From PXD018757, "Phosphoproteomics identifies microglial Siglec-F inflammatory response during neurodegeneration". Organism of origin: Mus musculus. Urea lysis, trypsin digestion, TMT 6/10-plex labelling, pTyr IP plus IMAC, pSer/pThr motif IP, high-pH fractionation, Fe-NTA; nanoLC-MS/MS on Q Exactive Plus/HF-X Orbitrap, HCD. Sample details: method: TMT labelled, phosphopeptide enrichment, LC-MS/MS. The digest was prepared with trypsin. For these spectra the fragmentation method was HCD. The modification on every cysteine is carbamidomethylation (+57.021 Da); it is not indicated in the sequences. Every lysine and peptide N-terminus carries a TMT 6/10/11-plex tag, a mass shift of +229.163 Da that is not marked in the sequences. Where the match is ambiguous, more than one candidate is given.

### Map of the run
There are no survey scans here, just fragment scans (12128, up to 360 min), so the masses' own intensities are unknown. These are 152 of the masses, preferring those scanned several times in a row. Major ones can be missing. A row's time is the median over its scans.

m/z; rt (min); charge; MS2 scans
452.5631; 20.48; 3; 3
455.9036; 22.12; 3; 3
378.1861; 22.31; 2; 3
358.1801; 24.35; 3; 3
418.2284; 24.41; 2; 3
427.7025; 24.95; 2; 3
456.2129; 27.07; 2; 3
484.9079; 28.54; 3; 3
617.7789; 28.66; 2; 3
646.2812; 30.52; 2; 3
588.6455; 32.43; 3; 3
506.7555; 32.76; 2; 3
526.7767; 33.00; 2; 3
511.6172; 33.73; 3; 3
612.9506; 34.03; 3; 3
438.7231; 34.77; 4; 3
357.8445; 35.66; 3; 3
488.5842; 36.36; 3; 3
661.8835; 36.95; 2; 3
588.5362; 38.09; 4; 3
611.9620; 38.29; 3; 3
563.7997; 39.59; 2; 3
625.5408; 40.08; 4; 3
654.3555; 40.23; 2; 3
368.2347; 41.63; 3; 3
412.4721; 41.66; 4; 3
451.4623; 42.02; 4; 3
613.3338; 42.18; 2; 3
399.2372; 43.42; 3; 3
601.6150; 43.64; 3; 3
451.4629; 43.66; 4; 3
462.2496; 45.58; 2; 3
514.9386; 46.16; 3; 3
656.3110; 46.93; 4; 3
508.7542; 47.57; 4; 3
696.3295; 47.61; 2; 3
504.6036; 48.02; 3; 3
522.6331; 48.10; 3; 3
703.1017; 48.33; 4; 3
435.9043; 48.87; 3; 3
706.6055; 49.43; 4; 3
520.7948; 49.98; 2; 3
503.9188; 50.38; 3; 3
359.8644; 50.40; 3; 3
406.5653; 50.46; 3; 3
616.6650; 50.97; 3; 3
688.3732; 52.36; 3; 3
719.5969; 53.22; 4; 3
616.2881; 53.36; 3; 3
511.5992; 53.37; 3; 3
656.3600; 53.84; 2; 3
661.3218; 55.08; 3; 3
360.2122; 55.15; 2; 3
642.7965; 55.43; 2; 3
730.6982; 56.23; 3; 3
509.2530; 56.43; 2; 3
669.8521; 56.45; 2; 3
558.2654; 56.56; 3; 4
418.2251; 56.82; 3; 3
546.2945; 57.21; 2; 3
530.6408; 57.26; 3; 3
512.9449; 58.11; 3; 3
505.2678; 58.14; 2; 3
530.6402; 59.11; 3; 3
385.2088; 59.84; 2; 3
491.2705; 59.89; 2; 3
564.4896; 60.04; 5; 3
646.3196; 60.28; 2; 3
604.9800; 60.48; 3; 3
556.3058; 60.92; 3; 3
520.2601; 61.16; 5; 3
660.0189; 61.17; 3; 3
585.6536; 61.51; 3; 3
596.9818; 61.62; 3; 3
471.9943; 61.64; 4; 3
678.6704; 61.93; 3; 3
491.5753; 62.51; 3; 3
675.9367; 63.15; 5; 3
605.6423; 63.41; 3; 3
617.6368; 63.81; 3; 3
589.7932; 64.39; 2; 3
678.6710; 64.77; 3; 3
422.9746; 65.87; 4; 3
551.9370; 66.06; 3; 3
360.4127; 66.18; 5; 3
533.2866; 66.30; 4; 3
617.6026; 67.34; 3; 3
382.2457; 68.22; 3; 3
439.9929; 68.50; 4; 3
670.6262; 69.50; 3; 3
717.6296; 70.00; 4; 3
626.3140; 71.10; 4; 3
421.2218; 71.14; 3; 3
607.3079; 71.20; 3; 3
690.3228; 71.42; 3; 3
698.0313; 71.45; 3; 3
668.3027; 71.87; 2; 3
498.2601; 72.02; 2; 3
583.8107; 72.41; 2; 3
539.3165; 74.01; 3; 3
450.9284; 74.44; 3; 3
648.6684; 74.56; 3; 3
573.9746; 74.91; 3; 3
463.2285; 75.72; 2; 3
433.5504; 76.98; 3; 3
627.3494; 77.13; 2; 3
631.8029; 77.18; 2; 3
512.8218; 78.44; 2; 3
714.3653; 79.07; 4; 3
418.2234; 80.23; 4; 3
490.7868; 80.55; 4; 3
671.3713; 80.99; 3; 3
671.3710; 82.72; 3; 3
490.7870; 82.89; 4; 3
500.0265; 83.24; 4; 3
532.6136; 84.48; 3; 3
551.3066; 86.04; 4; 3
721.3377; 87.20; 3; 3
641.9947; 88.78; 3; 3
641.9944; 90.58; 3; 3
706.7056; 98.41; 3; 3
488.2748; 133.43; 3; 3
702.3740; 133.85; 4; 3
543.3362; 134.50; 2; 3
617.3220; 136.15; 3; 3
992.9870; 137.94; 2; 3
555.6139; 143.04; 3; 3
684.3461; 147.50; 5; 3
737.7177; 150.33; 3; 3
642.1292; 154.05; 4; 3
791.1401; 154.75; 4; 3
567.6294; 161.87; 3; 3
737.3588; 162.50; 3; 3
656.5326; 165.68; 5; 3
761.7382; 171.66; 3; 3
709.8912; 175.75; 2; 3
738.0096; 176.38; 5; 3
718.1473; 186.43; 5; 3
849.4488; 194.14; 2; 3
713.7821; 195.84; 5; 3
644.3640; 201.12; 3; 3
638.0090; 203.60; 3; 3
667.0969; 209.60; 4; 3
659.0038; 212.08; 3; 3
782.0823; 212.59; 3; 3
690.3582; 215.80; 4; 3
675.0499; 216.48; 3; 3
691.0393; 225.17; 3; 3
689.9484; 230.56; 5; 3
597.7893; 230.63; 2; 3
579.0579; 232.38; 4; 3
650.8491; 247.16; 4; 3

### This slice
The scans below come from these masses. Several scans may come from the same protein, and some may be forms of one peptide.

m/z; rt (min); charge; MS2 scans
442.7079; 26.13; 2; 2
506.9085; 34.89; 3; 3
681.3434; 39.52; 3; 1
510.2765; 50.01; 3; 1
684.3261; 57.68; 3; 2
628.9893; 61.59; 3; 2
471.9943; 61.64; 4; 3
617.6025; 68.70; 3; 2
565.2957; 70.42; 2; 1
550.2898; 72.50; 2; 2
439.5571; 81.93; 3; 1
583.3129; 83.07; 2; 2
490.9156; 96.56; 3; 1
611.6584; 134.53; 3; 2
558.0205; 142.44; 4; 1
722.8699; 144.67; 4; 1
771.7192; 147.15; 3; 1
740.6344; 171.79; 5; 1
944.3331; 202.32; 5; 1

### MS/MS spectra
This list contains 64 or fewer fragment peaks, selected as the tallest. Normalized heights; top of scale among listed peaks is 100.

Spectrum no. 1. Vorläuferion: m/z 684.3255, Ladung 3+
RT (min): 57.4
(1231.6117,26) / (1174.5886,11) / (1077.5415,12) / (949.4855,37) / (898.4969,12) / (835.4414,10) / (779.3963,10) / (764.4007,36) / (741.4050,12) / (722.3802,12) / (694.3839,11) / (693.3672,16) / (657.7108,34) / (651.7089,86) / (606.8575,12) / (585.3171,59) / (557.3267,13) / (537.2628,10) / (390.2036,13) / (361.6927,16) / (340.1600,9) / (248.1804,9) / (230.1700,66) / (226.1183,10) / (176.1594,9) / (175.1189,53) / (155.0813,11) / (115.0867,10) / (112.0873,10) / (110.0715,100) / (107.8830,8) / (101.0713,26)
Proposed sequence: T[Phospho]GSQHGPQNAAAATFQR
Assignment confidence: 0.55
Runners-up: TGS[Phospho]QHGPQNAAAATFQR (prob. 0.45)
Annotated peaks under the best match: 101.0713 [imm Q], 110.0715 [imm H], 112.0873 [imm R-NH3], 155.0813 [GP internal], 175.1189 [y1], 226.1183 [PQ internal], 230.1700 [tag ion], 340.1600 [PQN internal], 361.6927 [b5-H3PO4++], 390.2036 [b6-H3PO4++], 585.3171 [b4-H3PO4], 693.3672 [y6], 722.3802 [b5-H3PO4], 764.4007 [y7], 779.3963 [b6-H3PO4], 835.4414 [y8], 949.4855 [y9], 1077.5415 [y10], 1174.5886 [y11], 1231.6117 [y12]

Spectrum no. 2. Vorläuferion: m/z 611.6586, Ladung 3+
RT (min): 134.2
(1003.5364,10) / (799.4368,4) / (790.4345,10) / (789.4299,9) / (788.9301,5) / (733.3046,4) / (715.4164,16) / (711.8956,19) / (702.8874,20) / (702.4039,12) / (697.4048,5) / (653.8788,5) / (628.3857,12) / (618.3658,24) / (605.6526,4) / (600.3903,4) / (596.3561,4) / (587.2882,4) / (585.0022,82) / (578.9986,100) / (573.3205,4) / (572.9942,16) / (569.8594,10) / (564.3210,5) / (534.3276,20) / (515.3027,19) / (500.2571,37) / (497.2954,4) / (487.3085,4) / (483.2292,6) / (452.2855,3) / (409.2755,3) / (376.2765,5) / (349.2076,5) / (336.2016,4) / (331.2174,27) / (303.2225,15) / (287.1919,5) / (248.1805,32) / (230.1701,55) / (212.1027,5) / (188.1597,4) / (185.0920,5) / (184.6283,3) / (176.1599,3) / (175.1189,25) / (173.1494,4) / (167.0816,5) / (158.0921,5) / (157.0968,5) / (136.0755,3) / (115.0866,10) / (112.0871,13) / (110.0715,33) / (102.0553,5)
Proposed sequence: TPSISPVRVS[Phospho]PNNR
Assignment confidence: 0.90
Runners-up: TPSIS[Phospho]PVRVSPNNR (prob. 0.05)
Annotated peaks under the best match: 112.0871 [imm R-NH3], 157.0968 [PS-CO internal], 158.0921 [y1-NH3], 167.0816 [PS-H2O internal], 175.1189 [y1], 185.0920 [PS internal], 212.1027 [PN internal], 230.1701 [tag ion], 303.2225 [a1], 331.2174 [b1], 483.2292 [y4-NH3], 487.3085 [a3], 497.2954 [b3-H2O], 500.2571 [y4], 515.3027 [b3], 534.3276 [b8++], 578.9986 [prec-H3PO4+++], 600.3903 [a4], 605.6526 [prec-H2O+++], 618.3658 [b10-H3PO4++], 628.3857 [b4], 697.4048 [b5-H2O], 702.8874 [y13-H3PO4++], 715.4164 [b5]

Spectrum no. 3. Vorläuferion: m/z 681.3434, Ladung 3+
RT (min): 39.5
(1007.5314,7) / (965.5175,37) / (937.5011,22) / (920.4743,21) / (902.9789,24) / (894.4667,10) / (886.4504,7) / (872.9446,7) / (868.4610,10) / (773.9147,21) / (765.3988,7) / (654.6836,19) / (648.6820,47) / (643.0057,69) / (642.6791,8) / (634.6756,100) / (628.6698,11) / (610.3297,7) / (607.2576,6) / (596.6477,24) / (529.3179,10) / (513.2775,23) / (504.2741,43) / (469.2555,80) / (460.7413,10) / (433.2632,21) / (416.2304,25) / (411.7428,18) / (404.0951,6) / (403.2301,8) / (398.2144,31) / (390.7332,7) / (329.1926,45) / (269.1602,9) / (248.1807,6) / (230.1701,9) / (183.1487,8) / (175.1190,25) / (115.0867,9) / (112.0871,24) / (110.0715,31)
Proposed sequence: GELHRDPLGARDS[Phospho]PGR
Assignment confidence: 0.90
Runners-up: none close
Annotated peaks: 110.0715 [imm H], 112.0871 [imm R-NH3], 175.1190 [y1], 230.1701 [tag ion], 329.1926 [y3], 398.2144 [y4-H3PO4], 403.2301 [b5-NH3++], 411.7428 [b5++], 416.2304 [b2], 460.7413 [b6-NH3++], 469.2555 [b6++], 504.2741 [y10-H3PO4++], 529.3179 [b3], 610.3297 [PLGARD internal], 648.6820 [prec-H3PO4+++], 765.3988 [b12-NH3++], 773.9147 [b12++], 920.4743 [b6-NH3], 937.5011 [b6], 1007.5314 [y10-H3PO4]

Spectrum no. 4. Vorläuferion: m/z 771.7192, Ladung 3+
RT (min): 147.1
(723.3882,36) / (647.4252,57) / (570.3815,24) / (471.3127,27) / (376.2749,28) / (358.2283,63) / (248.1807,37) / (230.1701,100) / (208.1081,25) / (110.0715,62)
Proposed sequence: QLVY[Phospho]EADGCSPHGTLK
Assignment confidence: 0.60
Runners-up: QLVYEADGCS[Phospho]PHGTLK (prob. 0.25)
Annotated peaks under the best match: 110.0715 [imm H], 230.1701 [tag ion], 358.2283 [b1], 376.2749 [y1], 471.3127 [b2], 570.3815 [b3], 647.4252 [y4]

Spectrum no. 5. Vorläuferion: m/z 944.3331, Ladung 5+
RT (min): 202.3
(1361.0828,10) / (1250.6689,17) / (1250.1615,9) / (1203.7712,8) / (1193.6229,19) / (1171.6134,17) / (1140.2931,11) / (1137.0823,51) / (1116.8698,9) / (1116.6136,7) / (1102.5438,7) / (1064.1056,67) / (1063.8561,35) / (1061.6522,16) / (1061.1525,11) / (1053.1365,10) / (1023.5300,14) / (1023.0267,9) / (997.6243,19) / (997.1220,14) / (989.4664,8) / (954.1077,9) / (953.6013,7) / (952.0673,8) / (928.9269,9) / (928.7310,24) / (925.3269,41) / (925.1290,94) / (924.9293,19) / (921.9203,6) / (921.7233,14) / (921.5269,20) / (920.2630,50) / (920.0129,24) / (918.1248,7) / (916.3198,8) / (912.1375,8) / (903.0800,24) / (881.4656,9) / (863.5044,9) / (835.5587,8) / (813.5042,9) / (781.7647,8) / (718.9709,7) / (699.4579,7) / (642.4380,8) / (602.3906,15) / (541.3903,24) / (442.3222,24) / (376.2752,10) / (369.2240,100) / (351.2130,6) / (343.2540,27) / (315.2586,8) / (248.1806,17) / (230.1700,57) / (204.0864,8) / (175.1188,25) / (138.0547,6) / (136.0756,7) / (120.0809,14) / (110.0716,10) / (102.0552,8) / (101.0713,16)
Proposed sequence: IVVTGNNEDISFSRPADLDLIQSTPFKPLALKT[Phospho]PPR
Assignment confidence: 0.90
Runners-up: none close
Annotated peaks: 101.0713 [imm Q], 102.0552 [imm E], 120.0809 [imm F], 175.1188 [y1], 230.1700 [tag ion], 315.2586 [a1], 343.2540 [b1], 351.2130 [y3-H2O], 369.2240 [y3], 442.3222 [b2], 541.3903 [b3], 602.3906 [y9-H3PO4++], 642.4380 [b4], 699.4579 [b5], 813.5042 [b6], 881.4656 [b14++], 903.0800 [y12-H3PO4++], 952.0673 [y12++], 953.6013 [y13-H3PO4++], 954.1077 [y13-H3PO4++ isotope], 997.1220 [y14-H3PO4++], 997.6243 [y14-H3PO4++ isotope], 1023.0267 [b17++], 1023.5300 [b17++ isotope], 1061.1525 [y15-H3PO4++], 1061.6522 [y15-H3PO4++ isotope], 1137.0823 [b19++], 1171.6134 [b9], 1193.6229 [b20++], 1203.7712 [y9-H3PO4], 1250.1615 [b21++], 1250.6689 [b21++ isotope]

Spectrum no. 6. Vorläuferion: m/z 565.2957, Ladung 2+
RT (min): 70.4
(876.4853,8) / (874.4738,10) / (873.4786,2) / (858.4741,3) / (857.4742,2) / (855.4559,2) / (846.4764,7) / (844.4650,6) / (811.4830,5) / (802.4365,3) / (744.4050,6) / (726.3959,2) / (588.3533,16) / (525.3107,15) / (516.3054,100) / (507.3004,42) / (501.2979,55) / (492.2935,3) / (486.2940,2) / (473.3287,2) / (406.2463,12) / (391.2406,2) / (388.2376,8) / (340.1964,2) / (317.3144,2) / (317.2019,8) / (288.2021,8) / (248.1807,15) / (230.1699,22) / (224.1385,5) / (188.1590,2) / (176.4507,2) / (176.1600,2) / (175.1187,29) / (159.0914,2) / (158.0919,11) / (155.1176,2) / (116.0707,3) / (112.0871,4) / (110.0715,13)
Proposed sequence: SALSSS[Phospho]LR
Assignment confidence: 0.65
Runners-up: SALSS[Phospho]SLR (prob. 0.30); SALS[Phospho]SSLR (prob. 0.05)
Annotated peaks under the best match: 112.0871 [imm R-NH3], 158.0919 [y1-NH3], 175.1187 [y1], 230.1699 [tag ion], 288.2021 [y2], 317.2019 [b1], 388.2376 [b2], 473.3287 [a3], 516.3054 [prec-H3PO4++], 588.3533 [b4], 744.4050 [b6-H3PO4]

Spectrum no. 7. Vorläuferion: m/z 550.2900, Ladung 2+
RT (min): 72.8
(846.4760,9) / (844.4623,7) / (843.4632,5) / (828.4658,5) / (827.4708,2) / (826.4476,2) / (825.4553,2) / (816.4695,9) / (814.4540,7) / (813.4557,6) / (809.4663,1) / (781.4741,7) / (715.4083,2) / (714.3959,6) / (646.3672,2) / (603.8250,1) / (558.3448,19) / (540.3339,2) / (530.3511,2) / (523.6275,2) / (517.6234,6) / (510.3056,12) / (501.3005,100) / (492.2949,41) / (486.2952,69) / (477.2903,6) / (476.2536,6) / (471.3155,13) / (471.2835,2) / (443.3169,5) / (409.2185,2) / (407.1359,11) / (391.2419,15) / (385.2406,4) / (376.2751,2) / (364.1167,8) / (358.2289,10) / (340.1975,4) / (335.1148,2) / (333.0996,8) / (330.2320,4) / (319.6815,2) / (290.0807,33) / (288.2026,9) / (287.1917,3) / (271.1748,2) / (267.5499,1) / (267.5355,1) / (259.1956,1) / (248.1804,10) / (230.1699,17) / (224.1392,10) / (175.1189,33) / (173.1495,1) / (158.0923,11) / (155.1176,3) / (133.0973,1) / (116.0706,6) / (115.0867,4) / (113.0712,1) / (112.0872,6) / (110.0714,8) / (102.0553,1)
Proposed sequence: GALSSS[Phospho]LR
Assignment confidence: 0.70
Runners-up: GALSS[Phospho]SLR (prob. 0.25)
Annotated peaks under the best match: 112.0872 [imm R-NH3], 158.0923 [y1-NH3], 175.1189 [y1], 230.1699 [tag ion], 259.1956 [a1], 271.1748 [y2-NH3], 287.1917 [b1], 288.2026 [y2], 330.2320 [a2], 358.2289 [b2], 443.3169 [a3], 471.3155 [b3], 501.3005 [prec-H3PO4++], 530.3511 [a4], 540.3339 [b4-H2O], 558.3448 [b4], 714.3959 [b6-H3PO4], 715.4083 [y7-H3PO4]

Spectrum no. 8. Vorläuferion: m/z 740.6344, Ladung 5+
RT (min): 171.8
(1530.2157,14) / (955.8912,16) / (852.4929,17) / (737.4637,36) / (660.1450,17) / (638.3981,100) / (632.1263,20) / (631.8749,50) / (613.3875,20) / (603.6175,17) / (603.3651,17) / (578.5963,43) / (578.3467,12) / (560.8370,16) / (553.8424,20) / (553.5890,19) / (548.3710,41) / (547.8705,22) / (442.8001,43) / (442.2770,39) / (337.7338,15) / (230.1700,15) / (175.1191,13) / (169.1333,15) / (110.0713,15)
Proposed sequence: SKPIPIMPAS[Phospho]PQKGHAVNLLDVPVPVAR
Assignment confidence: 0.90
Runners-up: none close
Annotated peaks: 110.0713 [imm H], 175.1191 [y1], 230.1700 [tag ion], 337.7338 [b2++], 442.2770 [y4], 442.8001 [b4++], 547.8705 [b6++], 613.3875 [b7++], 638.3981 [y6], 737.4637 [y7], 852.4929 [y8]

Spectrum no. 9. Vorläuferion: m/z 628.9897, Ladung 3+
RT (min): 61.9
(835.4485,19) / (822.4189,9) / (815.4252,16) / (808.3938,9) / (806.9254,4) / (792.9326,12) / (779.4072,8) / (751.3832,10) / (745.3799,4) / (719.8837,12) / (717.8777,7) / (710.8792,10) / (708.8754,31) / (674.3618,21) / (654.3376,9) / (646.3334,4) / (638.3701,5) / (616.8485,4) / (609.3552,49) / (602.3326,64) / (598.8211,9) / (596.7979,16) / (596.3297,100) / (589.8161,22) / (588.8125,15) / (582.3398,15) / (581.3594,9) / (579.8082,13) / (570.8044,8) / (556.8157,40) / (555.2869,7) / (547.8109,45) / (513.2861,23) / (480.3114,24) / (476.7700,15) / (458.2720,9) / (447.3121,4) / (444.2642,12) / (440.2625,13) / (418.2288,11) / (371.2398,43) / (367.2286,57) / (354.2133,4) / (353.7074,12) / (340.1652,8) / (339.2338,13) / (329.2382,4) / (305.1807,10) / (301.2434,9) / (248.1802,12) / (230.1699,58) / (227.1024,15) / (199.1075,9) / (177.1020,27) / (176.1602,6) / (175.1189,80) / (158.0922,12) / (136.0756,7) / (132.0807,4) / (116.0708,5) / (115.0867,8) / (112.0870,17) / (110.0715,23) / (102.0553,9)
Proposed sequence: HIEPELAGRDS[Phospho]PVR
Assignment confidence: 0.99
Runners-up: none close
Annotated peaks: 102.0553 [imm E], 110.0715 [imm H], 112.0870 [imm R-NH3], 158.0922 [y1-NH3], 175.1189 [y1], 199.1075 [EP-CO internal], 227.1024 [EP internal], 230.1699 [tag ion], 305.1807 [b3++], 339.2338 [a1], 353.7074 [b4++], 354.2133 [y3-NH3], 367.2286 [b1], 371.2398 [y3], 418.2288 [b5++], 440.2625 [y4-H3PO4], 476.7700 [y9-H3PO4++], 480.3114 [b2], 555.2869 [y5-H3PO4], 581.3594 [a3], 589.8161 [y11-H3PO4++], 596.3297 [prec-H3PO4+++], 609.3552 [b3], 616.8485 [b9++], 654.3376 [y12-H3PO4++], 674.3618 [b10++], 708.8754 [b11-H3PO4++], 710.8792 [y13-H3PO4++], 835.4485 [b5]

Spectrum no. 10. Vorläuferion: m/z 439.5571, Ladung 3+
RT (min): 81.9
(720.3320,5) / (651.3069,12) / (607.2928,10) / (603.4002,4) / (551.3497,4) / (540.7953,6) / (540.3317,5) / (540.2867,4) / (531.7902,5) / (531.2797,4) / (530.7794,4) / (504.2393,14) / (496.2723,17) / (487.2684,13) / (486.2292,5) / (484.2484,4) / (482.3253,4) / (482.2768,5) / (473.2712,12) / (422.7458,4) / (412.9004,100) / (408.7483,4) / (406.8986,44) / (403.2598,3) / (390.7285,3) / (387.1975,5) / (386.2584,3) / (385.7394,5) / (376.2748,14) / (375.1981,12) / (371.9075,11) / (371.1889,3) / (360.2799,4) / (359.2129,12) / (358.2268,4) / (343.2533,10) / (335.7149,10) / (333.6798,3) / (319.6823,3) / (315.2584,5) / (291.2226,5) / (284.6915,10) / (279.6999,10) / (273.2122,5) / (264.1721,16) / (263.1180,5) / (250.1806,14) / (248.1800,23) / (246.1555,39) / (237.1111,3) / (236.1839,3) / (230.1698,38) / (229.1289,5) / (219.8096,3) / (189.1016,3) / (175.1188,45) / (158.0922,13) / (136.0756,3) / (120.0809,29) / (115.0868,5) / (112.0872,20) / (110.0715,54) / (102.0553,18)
Proposed sequence: IRS[Phospho]FEEAR
Assignment confidence: 0.99
Runners-up: none close
Annotated peaks: 102.0553 [imm E], 112.0872 [imm R-NH3], 120.0809 [imm F], 158.0922 [y1-NH3], 175.1188 [y1], 229.1289 [y2-NH3], 230.1698 [tag ion], 246.1555 [y2], 250.1806 [b2++], 284.6915 [b3-H3PO4++], 315.2584 [a1], 333.6798 [b3++], 343.2533 [b1], 358.2268 [b4-H3PO4++], 375.1981 [y3], 406.8986 [prec-H3PO4+++], 422.7458 [b5-H3PO4++], 482.3253 [b2-NH3], 486.2292 [y4-H2O], 487.2684 [b6-H3PO4++], 504.2393 [y4], 651.3069 [y5], 720.3320 [y6-H3PO4]

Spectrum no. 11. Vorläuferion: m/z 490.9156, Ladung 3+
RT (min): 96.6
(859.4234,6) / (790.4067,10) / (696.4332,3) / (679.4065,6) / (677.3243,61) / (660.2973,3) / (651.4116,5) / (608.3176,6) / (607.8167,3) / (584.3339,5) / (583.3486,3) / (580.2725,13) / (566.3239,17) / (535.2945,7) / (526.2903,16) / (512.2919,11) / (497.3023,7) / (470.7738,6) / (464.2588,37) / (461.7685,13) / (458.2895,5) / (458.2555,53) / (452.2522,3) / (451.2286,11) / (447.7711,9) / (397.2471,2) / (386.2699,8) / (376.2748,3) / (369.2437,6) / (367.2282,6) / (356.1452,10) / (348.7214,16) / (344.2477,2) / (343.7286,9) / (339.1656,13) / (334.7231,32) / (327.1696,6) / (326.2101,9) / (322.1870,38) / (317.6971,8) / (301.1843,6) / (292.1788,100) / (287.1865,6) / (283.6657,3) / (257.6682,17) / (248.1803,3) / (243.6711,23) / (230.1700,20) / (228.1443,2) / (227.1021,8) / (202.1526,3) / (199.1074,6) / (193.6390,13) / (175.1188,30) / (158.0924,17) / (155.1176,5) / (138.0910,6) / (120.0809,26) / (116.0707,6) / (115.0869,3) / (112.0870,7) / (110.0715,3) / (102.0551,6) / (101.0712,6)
Proposed sequence: RQS[Phospho]IPEEFR
Assignment confidence: 0.99
Runners-up: none close
Annotated peaks: 101.0712 [imm Q], 102.0551 [imm E], 112.0870 [imm R-NH3], 120.0809 [imm F], 158.0924 [y1-NH3], 175.1188 [y1], 193.6390 [b1++], 199.1074 [PE-CO internal], 227.1021 [PE internal], 230.1700 [tag ion], 257.6682 [b2++], 292.1788 [b3-H3PO4++], 322.1870 [y2], 339.1656 [y5++], 348.7214 [b4-H3PO4++], 356.1452 [PEE internal], 386.2699 [b1], 397.2471 [b5-H3PO4++], 451.2286 [y3], 458.2555 [prec-H3PO4+++], 461.7685 [b6-H3PO4++], 497.3023 [b2-NH3], 526.2903 [b7-H3PO4++], 580.2725 [y4], 583.3486 [b3-H3PO4], 660.2973 [y5-NH3], 677.3243 [y5], 696.4332 [b4-H3PO4], 790.4067 [y6], 859.4234 [y7-H3PO4]

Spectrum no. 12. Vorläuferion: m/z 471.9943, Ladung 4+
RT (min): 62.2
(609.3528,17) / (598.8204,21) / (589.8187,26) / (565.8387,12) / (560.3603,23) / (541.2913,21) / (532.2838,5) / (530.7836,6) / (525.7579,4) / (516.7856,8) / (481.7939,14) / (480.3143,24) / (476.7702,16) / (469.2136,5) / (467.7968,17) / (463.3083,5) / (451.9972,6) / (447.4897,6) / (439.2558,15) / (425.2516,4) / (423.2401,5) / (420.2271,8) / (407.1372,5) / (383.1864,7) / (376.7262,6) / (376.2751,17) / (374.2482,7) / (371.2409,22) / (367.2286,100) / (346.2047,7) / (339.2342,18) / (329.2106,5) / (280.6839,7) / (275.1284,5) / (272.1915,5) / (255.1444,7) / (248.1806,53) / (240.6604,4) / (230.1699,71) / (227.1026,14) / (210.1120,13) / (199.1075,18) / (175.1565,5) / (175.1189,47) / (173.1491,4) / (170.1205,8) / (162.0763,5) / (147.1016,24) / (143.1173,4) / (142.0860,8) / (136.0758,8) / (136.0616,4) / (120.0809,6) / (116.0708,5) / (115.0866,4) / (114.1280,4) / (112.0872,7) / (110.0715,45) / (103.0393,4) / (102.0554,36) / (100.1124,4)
The same neutral mass as scan 9, in a different charge state and at about the same time. Recurring here: scan 9's b1, b2, b3, y1 and y3.
Proposed sequence: HIEPELAGRDS[Phospho]PVR
Assignment confidence: 0.99
Runners-up: none close
Annotated peaks: 102.0554 [imm E], 110.0715 [imm H], 112.0872 [imm R-NH3], 175.1189 [y1], 199.1075 [EP-CO internal], 227.1026 [EP internal], 230.1699 [tag ion], 240.6604 [b2++], 339.2342 [a1], 367.2286 [b1], 371.2409 [y3], 420.2271 [y8-H3PO4++], 469.2136 [y8++], 476.7702 [y9-H3PO4++], 480.3143 [b2], 525.7579 [y9++], 541.2913 [y10-H3PO4++], 589.8187 [y11-H3PO4++], 609.3528 [b3]

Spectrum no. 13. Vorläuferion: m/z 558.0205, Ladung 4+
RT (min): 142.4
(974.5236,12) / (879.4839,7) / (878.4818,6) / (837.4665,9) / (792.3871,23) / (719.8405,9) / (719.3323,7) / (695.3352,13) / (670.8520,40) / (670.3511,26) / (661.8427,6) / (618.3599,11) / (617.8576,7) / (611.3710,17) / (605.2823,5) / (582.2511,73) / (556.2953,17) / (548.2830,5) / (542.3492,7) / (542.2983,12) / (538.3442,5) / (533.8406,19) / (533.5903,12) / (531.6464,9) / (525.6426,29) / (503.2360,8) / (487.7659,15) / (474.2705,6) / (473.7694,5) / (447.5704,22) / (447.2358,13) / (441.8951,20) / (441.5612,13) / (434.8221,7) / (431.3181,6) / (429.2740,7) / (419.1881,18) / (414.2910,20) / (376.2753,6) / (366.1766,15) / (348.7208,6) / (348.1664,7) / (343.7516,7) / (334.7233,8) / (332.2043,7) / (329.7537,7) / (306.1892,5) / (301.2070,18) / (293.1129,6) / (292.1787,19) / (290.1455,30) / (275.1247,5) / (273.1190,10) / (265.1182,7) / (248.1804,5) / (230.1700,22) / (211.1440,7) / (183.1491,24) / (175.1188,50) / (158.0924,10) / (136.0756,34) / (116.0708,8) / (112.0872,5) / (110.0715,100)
Proposed sequence: ALQS[Phospho]PEHHIDPIYEDR
Assignment confidence: 0.99
Runners-up: none close
Annotated peaks: 110.0715 [imm H], 112.0872 [imm R-NH3], 136.0756 [imm Y], 158.0924 [y1-NH3], 175.1188 [y1], 183.1491 [PI-CO internal], 211.1440 [PI internal], 230.1700 [tag ion], 265.1182 [YE-CO internal], 273.1190 [y2-NH3], 275.1247 [HH internal], 290.1455 [y2], 293.1129 [YE internal], 301.2070 [b1], 366.1766 [HID internal], 414.2910 [b2], 419.1881 [y3], 487.7659 [b7-H3PO4++], 503.2360 [HHID internal], 542.3492 [b3], 556.2953 [b8-H3PO4++], 582.2511 [y4], 605.2823 [b8++], 611.3710 [b4-H3PO4], 670.3511 [b10-H3PO4++], 670.8520 [b10-H3PO4++ isotope], 695.3352 [y5], 719.3323 [b10++], 719.8405 [b10++ isotope], 792.3871 [y6], 837.4665 [b6-H3PO4], 974.5236 [b7-H3PO4]

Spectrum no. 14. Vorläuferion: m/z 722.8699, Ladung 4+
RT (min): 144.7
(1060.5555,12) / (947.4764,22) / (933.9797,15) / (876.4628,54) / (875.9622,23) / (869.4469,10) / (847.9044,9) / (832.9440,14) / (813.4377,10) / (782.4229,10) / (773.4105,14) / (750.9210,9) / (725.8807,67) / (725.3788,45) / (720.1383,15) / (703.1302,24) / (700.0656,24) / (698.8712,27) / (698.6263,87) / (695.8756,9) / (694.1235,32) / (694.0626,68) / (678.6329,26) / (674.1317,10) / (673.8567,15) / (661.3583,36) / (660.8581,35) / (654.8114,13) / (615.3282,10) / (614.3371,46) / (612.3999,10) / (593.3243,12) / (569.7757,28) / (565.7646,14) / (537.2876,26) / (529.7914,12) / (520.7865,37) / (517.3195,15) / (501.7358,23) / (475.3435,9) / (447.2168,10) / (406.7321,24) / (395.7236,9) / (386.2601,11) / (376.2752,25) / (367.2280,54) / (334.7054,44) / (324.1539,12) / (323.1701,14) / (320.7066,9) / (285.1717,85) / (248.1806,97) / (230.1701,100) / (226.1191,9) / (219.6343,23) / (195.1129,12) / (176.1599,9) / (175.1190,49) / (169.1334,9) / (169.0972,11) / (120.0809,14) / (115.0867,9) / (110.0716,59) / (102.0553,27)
Proposed sequence: RNS[Phospho]VGSLDSTIEGSVISSPRPHQR
Assignment confidence: 0.85
Runners-up: none of these (prob. 0.15)
Annotated peaks: 102.0553 [imm E], 110.0716 [imm H], 175.1190 [y1], 230.1701 [tag ion], 285.1717 [b3-H3PO4++], 334.7054 [b4-H3PO4++], 395.7236 [y6++], 406.7321 [b6-H3PO4++], 520.7865 [b8-H3PO4++], 537.2876 [y4], 569.7757 [b8++], 654.8114 [b10-H2O++], 660.8581 [y12++], 661.3583 [y12++ isotope], 725.3788 [y13++], 725.8807 [y13++ isotope], 773.4105 [y6-NH3], 847.9044 [b14-H2O++], 875.9622 [y16++], 947.4764 [y8-NH3], 1060.5555 [y9-NH3]

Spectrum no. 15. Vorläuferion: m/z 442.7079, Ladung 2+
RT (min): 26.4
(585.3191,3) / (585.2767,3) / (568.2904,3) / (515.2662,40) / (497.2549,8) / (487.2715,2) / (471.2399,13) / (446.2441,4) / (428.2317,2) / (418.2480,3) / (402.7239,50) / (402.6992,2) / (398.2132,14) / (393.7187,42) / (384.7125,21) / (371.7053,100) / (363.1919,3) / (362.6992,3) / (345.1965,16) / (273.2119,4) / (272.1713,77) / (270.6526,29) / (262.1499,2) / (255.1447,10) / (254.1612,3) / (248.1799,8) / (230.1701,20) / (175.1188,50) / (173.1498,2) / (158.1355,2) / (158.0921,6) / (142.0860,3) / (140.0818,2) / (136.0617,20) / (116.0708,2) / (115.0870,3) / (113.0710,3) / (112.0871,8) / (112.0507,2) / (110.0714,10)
Proposed sequence: unknown

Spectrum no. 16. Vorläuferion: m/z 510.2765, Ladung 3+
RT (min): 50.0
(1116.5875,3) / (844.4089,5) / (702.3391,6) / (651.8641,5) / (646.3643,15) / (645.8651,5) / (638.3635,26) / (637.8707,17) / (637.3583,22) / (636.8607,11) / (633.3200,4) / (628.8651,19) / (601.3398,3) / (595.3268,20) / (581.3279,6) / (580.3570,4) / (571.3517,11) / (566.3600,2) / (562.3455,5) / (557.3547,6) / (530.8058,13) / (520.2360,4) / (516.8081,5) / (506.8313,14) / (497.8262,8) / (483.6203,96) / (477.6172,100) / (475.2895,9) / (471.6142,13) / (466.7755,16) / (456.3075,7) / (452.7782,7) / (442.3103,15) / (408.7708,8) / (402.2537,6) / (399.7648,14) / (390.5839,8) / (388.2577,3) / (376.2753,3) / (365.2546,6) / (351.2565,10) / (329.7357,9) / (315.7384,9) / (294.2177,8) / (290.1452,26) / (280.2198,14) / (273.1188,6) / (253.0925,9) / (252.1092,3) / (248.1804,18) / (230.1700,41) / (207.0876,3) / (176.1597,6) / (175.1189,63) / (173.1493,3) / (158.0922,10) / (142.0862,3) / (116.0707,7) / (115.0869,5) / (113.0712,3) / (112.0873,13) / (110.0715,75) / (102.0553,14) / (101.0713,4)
Proposed sequence: KAAS[Phospho]LTEDR
Assignment confidence: 0.99
Runners-up: none close
Annotated peaks: 102.0553 [imm E], 112.0873 [imm R-NH3], 158.0922 [y1-NH3], 175.1189 [y1], 230.1700 [tag ion], 252.1092 [y4-NH3++], 273.1188 [y2-NH3], 290.1452 [y2], 294.2177 [b1++], 329.7357 [b2++], 365.2546 [b3++], 399.7648 [b4-H3PO4++], 456.3075 [b5-H3PO4++], 477.6172 [prec-H3PO4+++], 506.8313 [b6-H3PO4++], 520.2360 [y4], 571.3517 [b7-H3PO4++], 628.8651 [b8-H3PO4++], 633.3200 [y5], 702.3391 [y6-H3PO4], 844.4089 [y8-H3PO4]

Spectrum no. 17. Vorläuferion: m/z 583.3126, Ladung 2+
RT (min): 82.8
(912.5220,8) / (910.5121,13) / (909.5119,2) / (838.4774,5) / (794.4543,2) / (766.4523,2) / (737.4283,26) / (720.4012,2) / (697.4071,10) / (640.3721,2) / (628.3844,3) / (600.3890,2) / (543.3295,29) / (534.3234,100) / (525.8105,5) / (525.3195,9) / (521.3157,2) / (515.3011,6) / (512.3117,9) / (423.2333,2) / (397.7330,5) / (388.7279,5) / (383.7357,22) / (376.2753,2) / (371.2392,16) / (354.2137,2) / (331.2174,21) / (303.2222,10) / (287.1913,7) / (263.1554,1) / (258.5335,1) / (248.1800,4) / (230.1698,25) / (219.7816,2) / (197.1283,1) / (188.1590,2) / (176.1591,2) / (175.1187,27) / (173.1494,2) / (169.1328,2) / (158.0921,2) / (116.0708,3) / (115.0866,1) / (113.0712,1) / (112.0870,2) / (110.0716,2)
Against scan 2, the neutral mass is about 667.34 Da lighter. The peaks in common include that scan's b1, b3, b4 and y1.
Proposed sequence: TPSIS[Phospho]PVR
Assignment confidence: 0.99
Runners-up: none close
Annotated peaks: 112.0870 [imm R-NH3], 158.0921 [y1-NH3], 169.1328 [PV-CO internal], 175.1187 [y1], 197.1283 [PV internal], 230.1698 [tag ion], 303.2222 [a1], 331.2174 [b1], 354.2137 [y3-NH3], 371.2392 [y3], 515.3011 [b3], 534.3234 [prec-H3PO4++], 600.3890 [a4], 628.3844 [b4], 640.3721 [y6-H3PO4], 697.4071 [b5-H3PO4], 737.4283 [y7-H3PO4], 794.4543 [b6-H3PO4]

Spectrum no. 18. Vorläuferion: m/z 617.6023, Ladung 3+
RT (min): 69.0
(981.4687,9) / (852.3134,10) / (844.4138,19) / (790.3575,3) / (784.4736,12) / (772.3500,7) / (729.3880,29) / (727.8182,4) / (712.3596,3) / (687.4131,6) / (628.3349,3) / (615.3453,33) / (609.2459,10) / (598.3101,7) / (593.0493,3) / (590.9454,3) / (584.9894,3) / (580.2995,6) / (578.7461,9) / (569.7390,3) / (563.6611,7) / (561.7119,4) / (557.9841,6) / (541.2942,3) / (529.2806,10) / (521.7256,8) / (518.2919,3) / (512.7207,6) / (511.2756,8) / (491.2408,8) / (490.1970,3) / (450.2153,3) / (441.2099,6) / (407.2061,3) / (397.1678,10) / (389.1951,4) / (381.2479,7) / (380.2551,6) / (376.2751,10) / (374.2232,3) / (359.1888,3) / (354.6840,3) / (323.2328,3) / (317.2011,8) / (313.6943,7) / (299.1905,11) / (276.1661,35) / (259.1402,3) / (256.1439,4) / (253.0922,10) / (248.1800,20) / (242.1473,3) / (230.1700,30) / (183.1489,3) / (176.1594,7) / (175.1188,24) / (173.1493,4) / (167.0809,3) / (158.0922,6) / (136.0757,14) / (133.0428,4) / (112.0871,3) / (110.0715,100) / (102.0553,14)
Proposed sequence: S[Phospho]PDCTHDNPLETR
Assignment confidence: 0.99
Runners-up: none close
Annotated peaks: 102.0553 [imm E], 110.0715 [imm H], 112.0871 [imm R-NH3], 133.0428 [imm C(cam)], 158.0922 [y1-NH3], 175.1188 [y1], 230.1700 [tag ion], 253.0922 [HD internal], 259.1402 [y2-NH3], 276.1661 [y2], 397.1678 [b1], 491.2408 [y8++], 511.2756 [b3-H3PO4], 512.7207 [b7-H3PO4++], 518.2919 [y4], 561.7119 [b7++], 569.7390 [b8-H3PO4++], 609.2459 [b3], 615.3453 [y5], 712.3596 [y6-NH3], 727.8182 [y12++], 729.3880 [y6], 772.3500 [b5-H3PO4], 844.4138 [y7], 852.3134 [b5-H2O], 981.4687 [y8]

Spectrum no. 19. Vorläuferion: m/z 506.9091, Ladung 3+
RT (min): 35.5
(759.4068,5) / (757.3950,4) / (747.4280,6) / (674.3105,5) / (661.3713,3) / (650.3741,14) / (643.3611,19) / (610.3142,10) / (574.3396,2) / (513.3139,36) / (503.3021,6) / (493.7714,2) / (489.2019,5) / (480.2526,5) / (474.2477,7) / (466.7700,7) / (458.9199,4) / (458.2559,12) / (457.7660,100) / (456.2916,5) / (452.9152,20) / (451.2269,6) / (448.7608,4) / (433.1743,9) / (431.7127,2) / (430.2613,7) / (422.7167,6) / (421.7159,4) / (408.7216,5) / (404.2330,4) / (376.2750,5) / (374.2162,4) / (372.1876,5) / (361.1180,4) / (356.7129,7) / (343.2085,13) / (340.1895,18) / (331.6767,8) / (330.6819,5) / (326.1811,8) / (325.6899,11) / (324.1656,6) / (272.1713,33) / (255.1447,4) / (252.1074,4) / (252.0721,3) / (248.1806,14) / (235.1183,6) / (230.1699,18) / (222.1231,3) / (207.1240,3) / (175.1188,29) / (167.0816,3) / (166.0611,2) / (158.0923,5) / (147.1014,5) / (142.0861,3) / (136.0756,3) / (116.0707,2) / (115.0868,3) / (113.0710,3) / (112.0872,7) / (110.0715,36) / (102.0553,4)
Proposed sequence: NNM[Oxidation]S[Phospho]PHGIPAR
Assignment confidence: 0.95
Runners-up: none close
Annotated peaks: 110.0715 [imm H], 112.0872 [imm R-NH3], 158.0923 [y1-NH3], 175.1188 [y1], 230.1699 [tag ion], 325.6899 [y6++], 326.1811 [y3-NH3], 343.2085 [y3], 374.2162 [y7++], 430.2613 [a2], 456.2916 [y4], 458.2559 [b2], 474.2477 [prec-H3PO4+++], 513.3139 [y5], 650.3741 [y6], 674.3105 [b4-H3PO4], 747.4280 [y7]

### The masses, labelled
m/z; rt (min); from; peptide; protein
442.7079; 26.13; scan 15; unknown; -
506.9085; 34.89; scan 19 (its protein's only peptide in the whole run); NNM[Oxidation]S[Phospho]PHGIPAR; Mta1 (rests on one peptide)
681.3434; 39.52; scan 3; GELHRDPLGARDS[Phospho]PGR; Iqsec2
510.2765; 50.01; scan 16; KAAS[Phospho]LTEDR; Eif4g1
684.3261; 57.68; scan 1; T[Phospho]GSQHGPQNAAAATFQR (site uncertain); Ctnnd2
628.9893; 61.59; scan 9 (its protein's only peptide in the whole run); HIEPELAGRDS[Phospho]PVR; Ccz1 (rests on one peptide)
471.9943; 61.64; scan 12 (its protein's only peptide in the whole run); HIEPELAGRDS[Phospho]PVR; Ccz1 (rests on one peptide)
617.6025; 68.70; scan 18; S[Phospho]PDCTHDNPLETR; Atp1a3
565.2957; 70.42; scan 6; SALSSS[Phospho]LR (site uncertain); Iqsec1
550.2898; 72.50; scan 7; GALSSS[Phospho]LR (site uncertain); Iqsec2
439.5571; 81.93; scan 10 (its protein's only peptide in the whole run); IRS[Phospho]FEEAR; Ppp3cc (rests on one peptide)
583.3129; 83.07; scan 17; TPSIS[Phospho]PVR; Ctnnd2
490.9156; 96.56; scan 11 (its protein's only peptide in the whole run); RQS[Phospho]IPEEFR; Grip2 (rests on one peptide)
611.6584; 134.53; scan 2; TPSISPVRVS[Phospho]PNNR (site uncertain); Ctnnd2
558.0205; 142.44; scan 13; ALQS[Phospho]PEHHIDPIYEDR; Ctnnd2
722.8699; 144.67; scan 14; RNS[Phospho]VGSLDSTIEGSVISSPRPHQR; Iqsec2
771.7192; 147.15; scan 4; QLVY[Phospho]EADGCSPHGTLK (site uncertain); Iqsec2
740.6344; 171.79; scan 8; SKPIPIMPAS[Phospho]PQKGHAVNLLDVPVPVAR; Dnm1l
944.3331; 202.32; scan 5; IVVTGNNEDISFSRPADLDLIQSTPFKPLALKT[Phospho]PPR; Mff

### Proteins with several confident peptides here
- Scans 1, 2, 13 and 17: 4 peptides of Catenin delta-2 (Ctnnd2, O35927). These scans cover residues 409-424, 469-485 and 1078-1091 of its 1247 residues.
- Scans 3, 4, 7 and 14: 4 peptides of IQ motif and SEC7 domain-containing protein 2 (Iqsec2, Q5DU25). These scans cover residues 70-85, 608-623, 1128-1135 and 1146-1169 of its 1478 residues.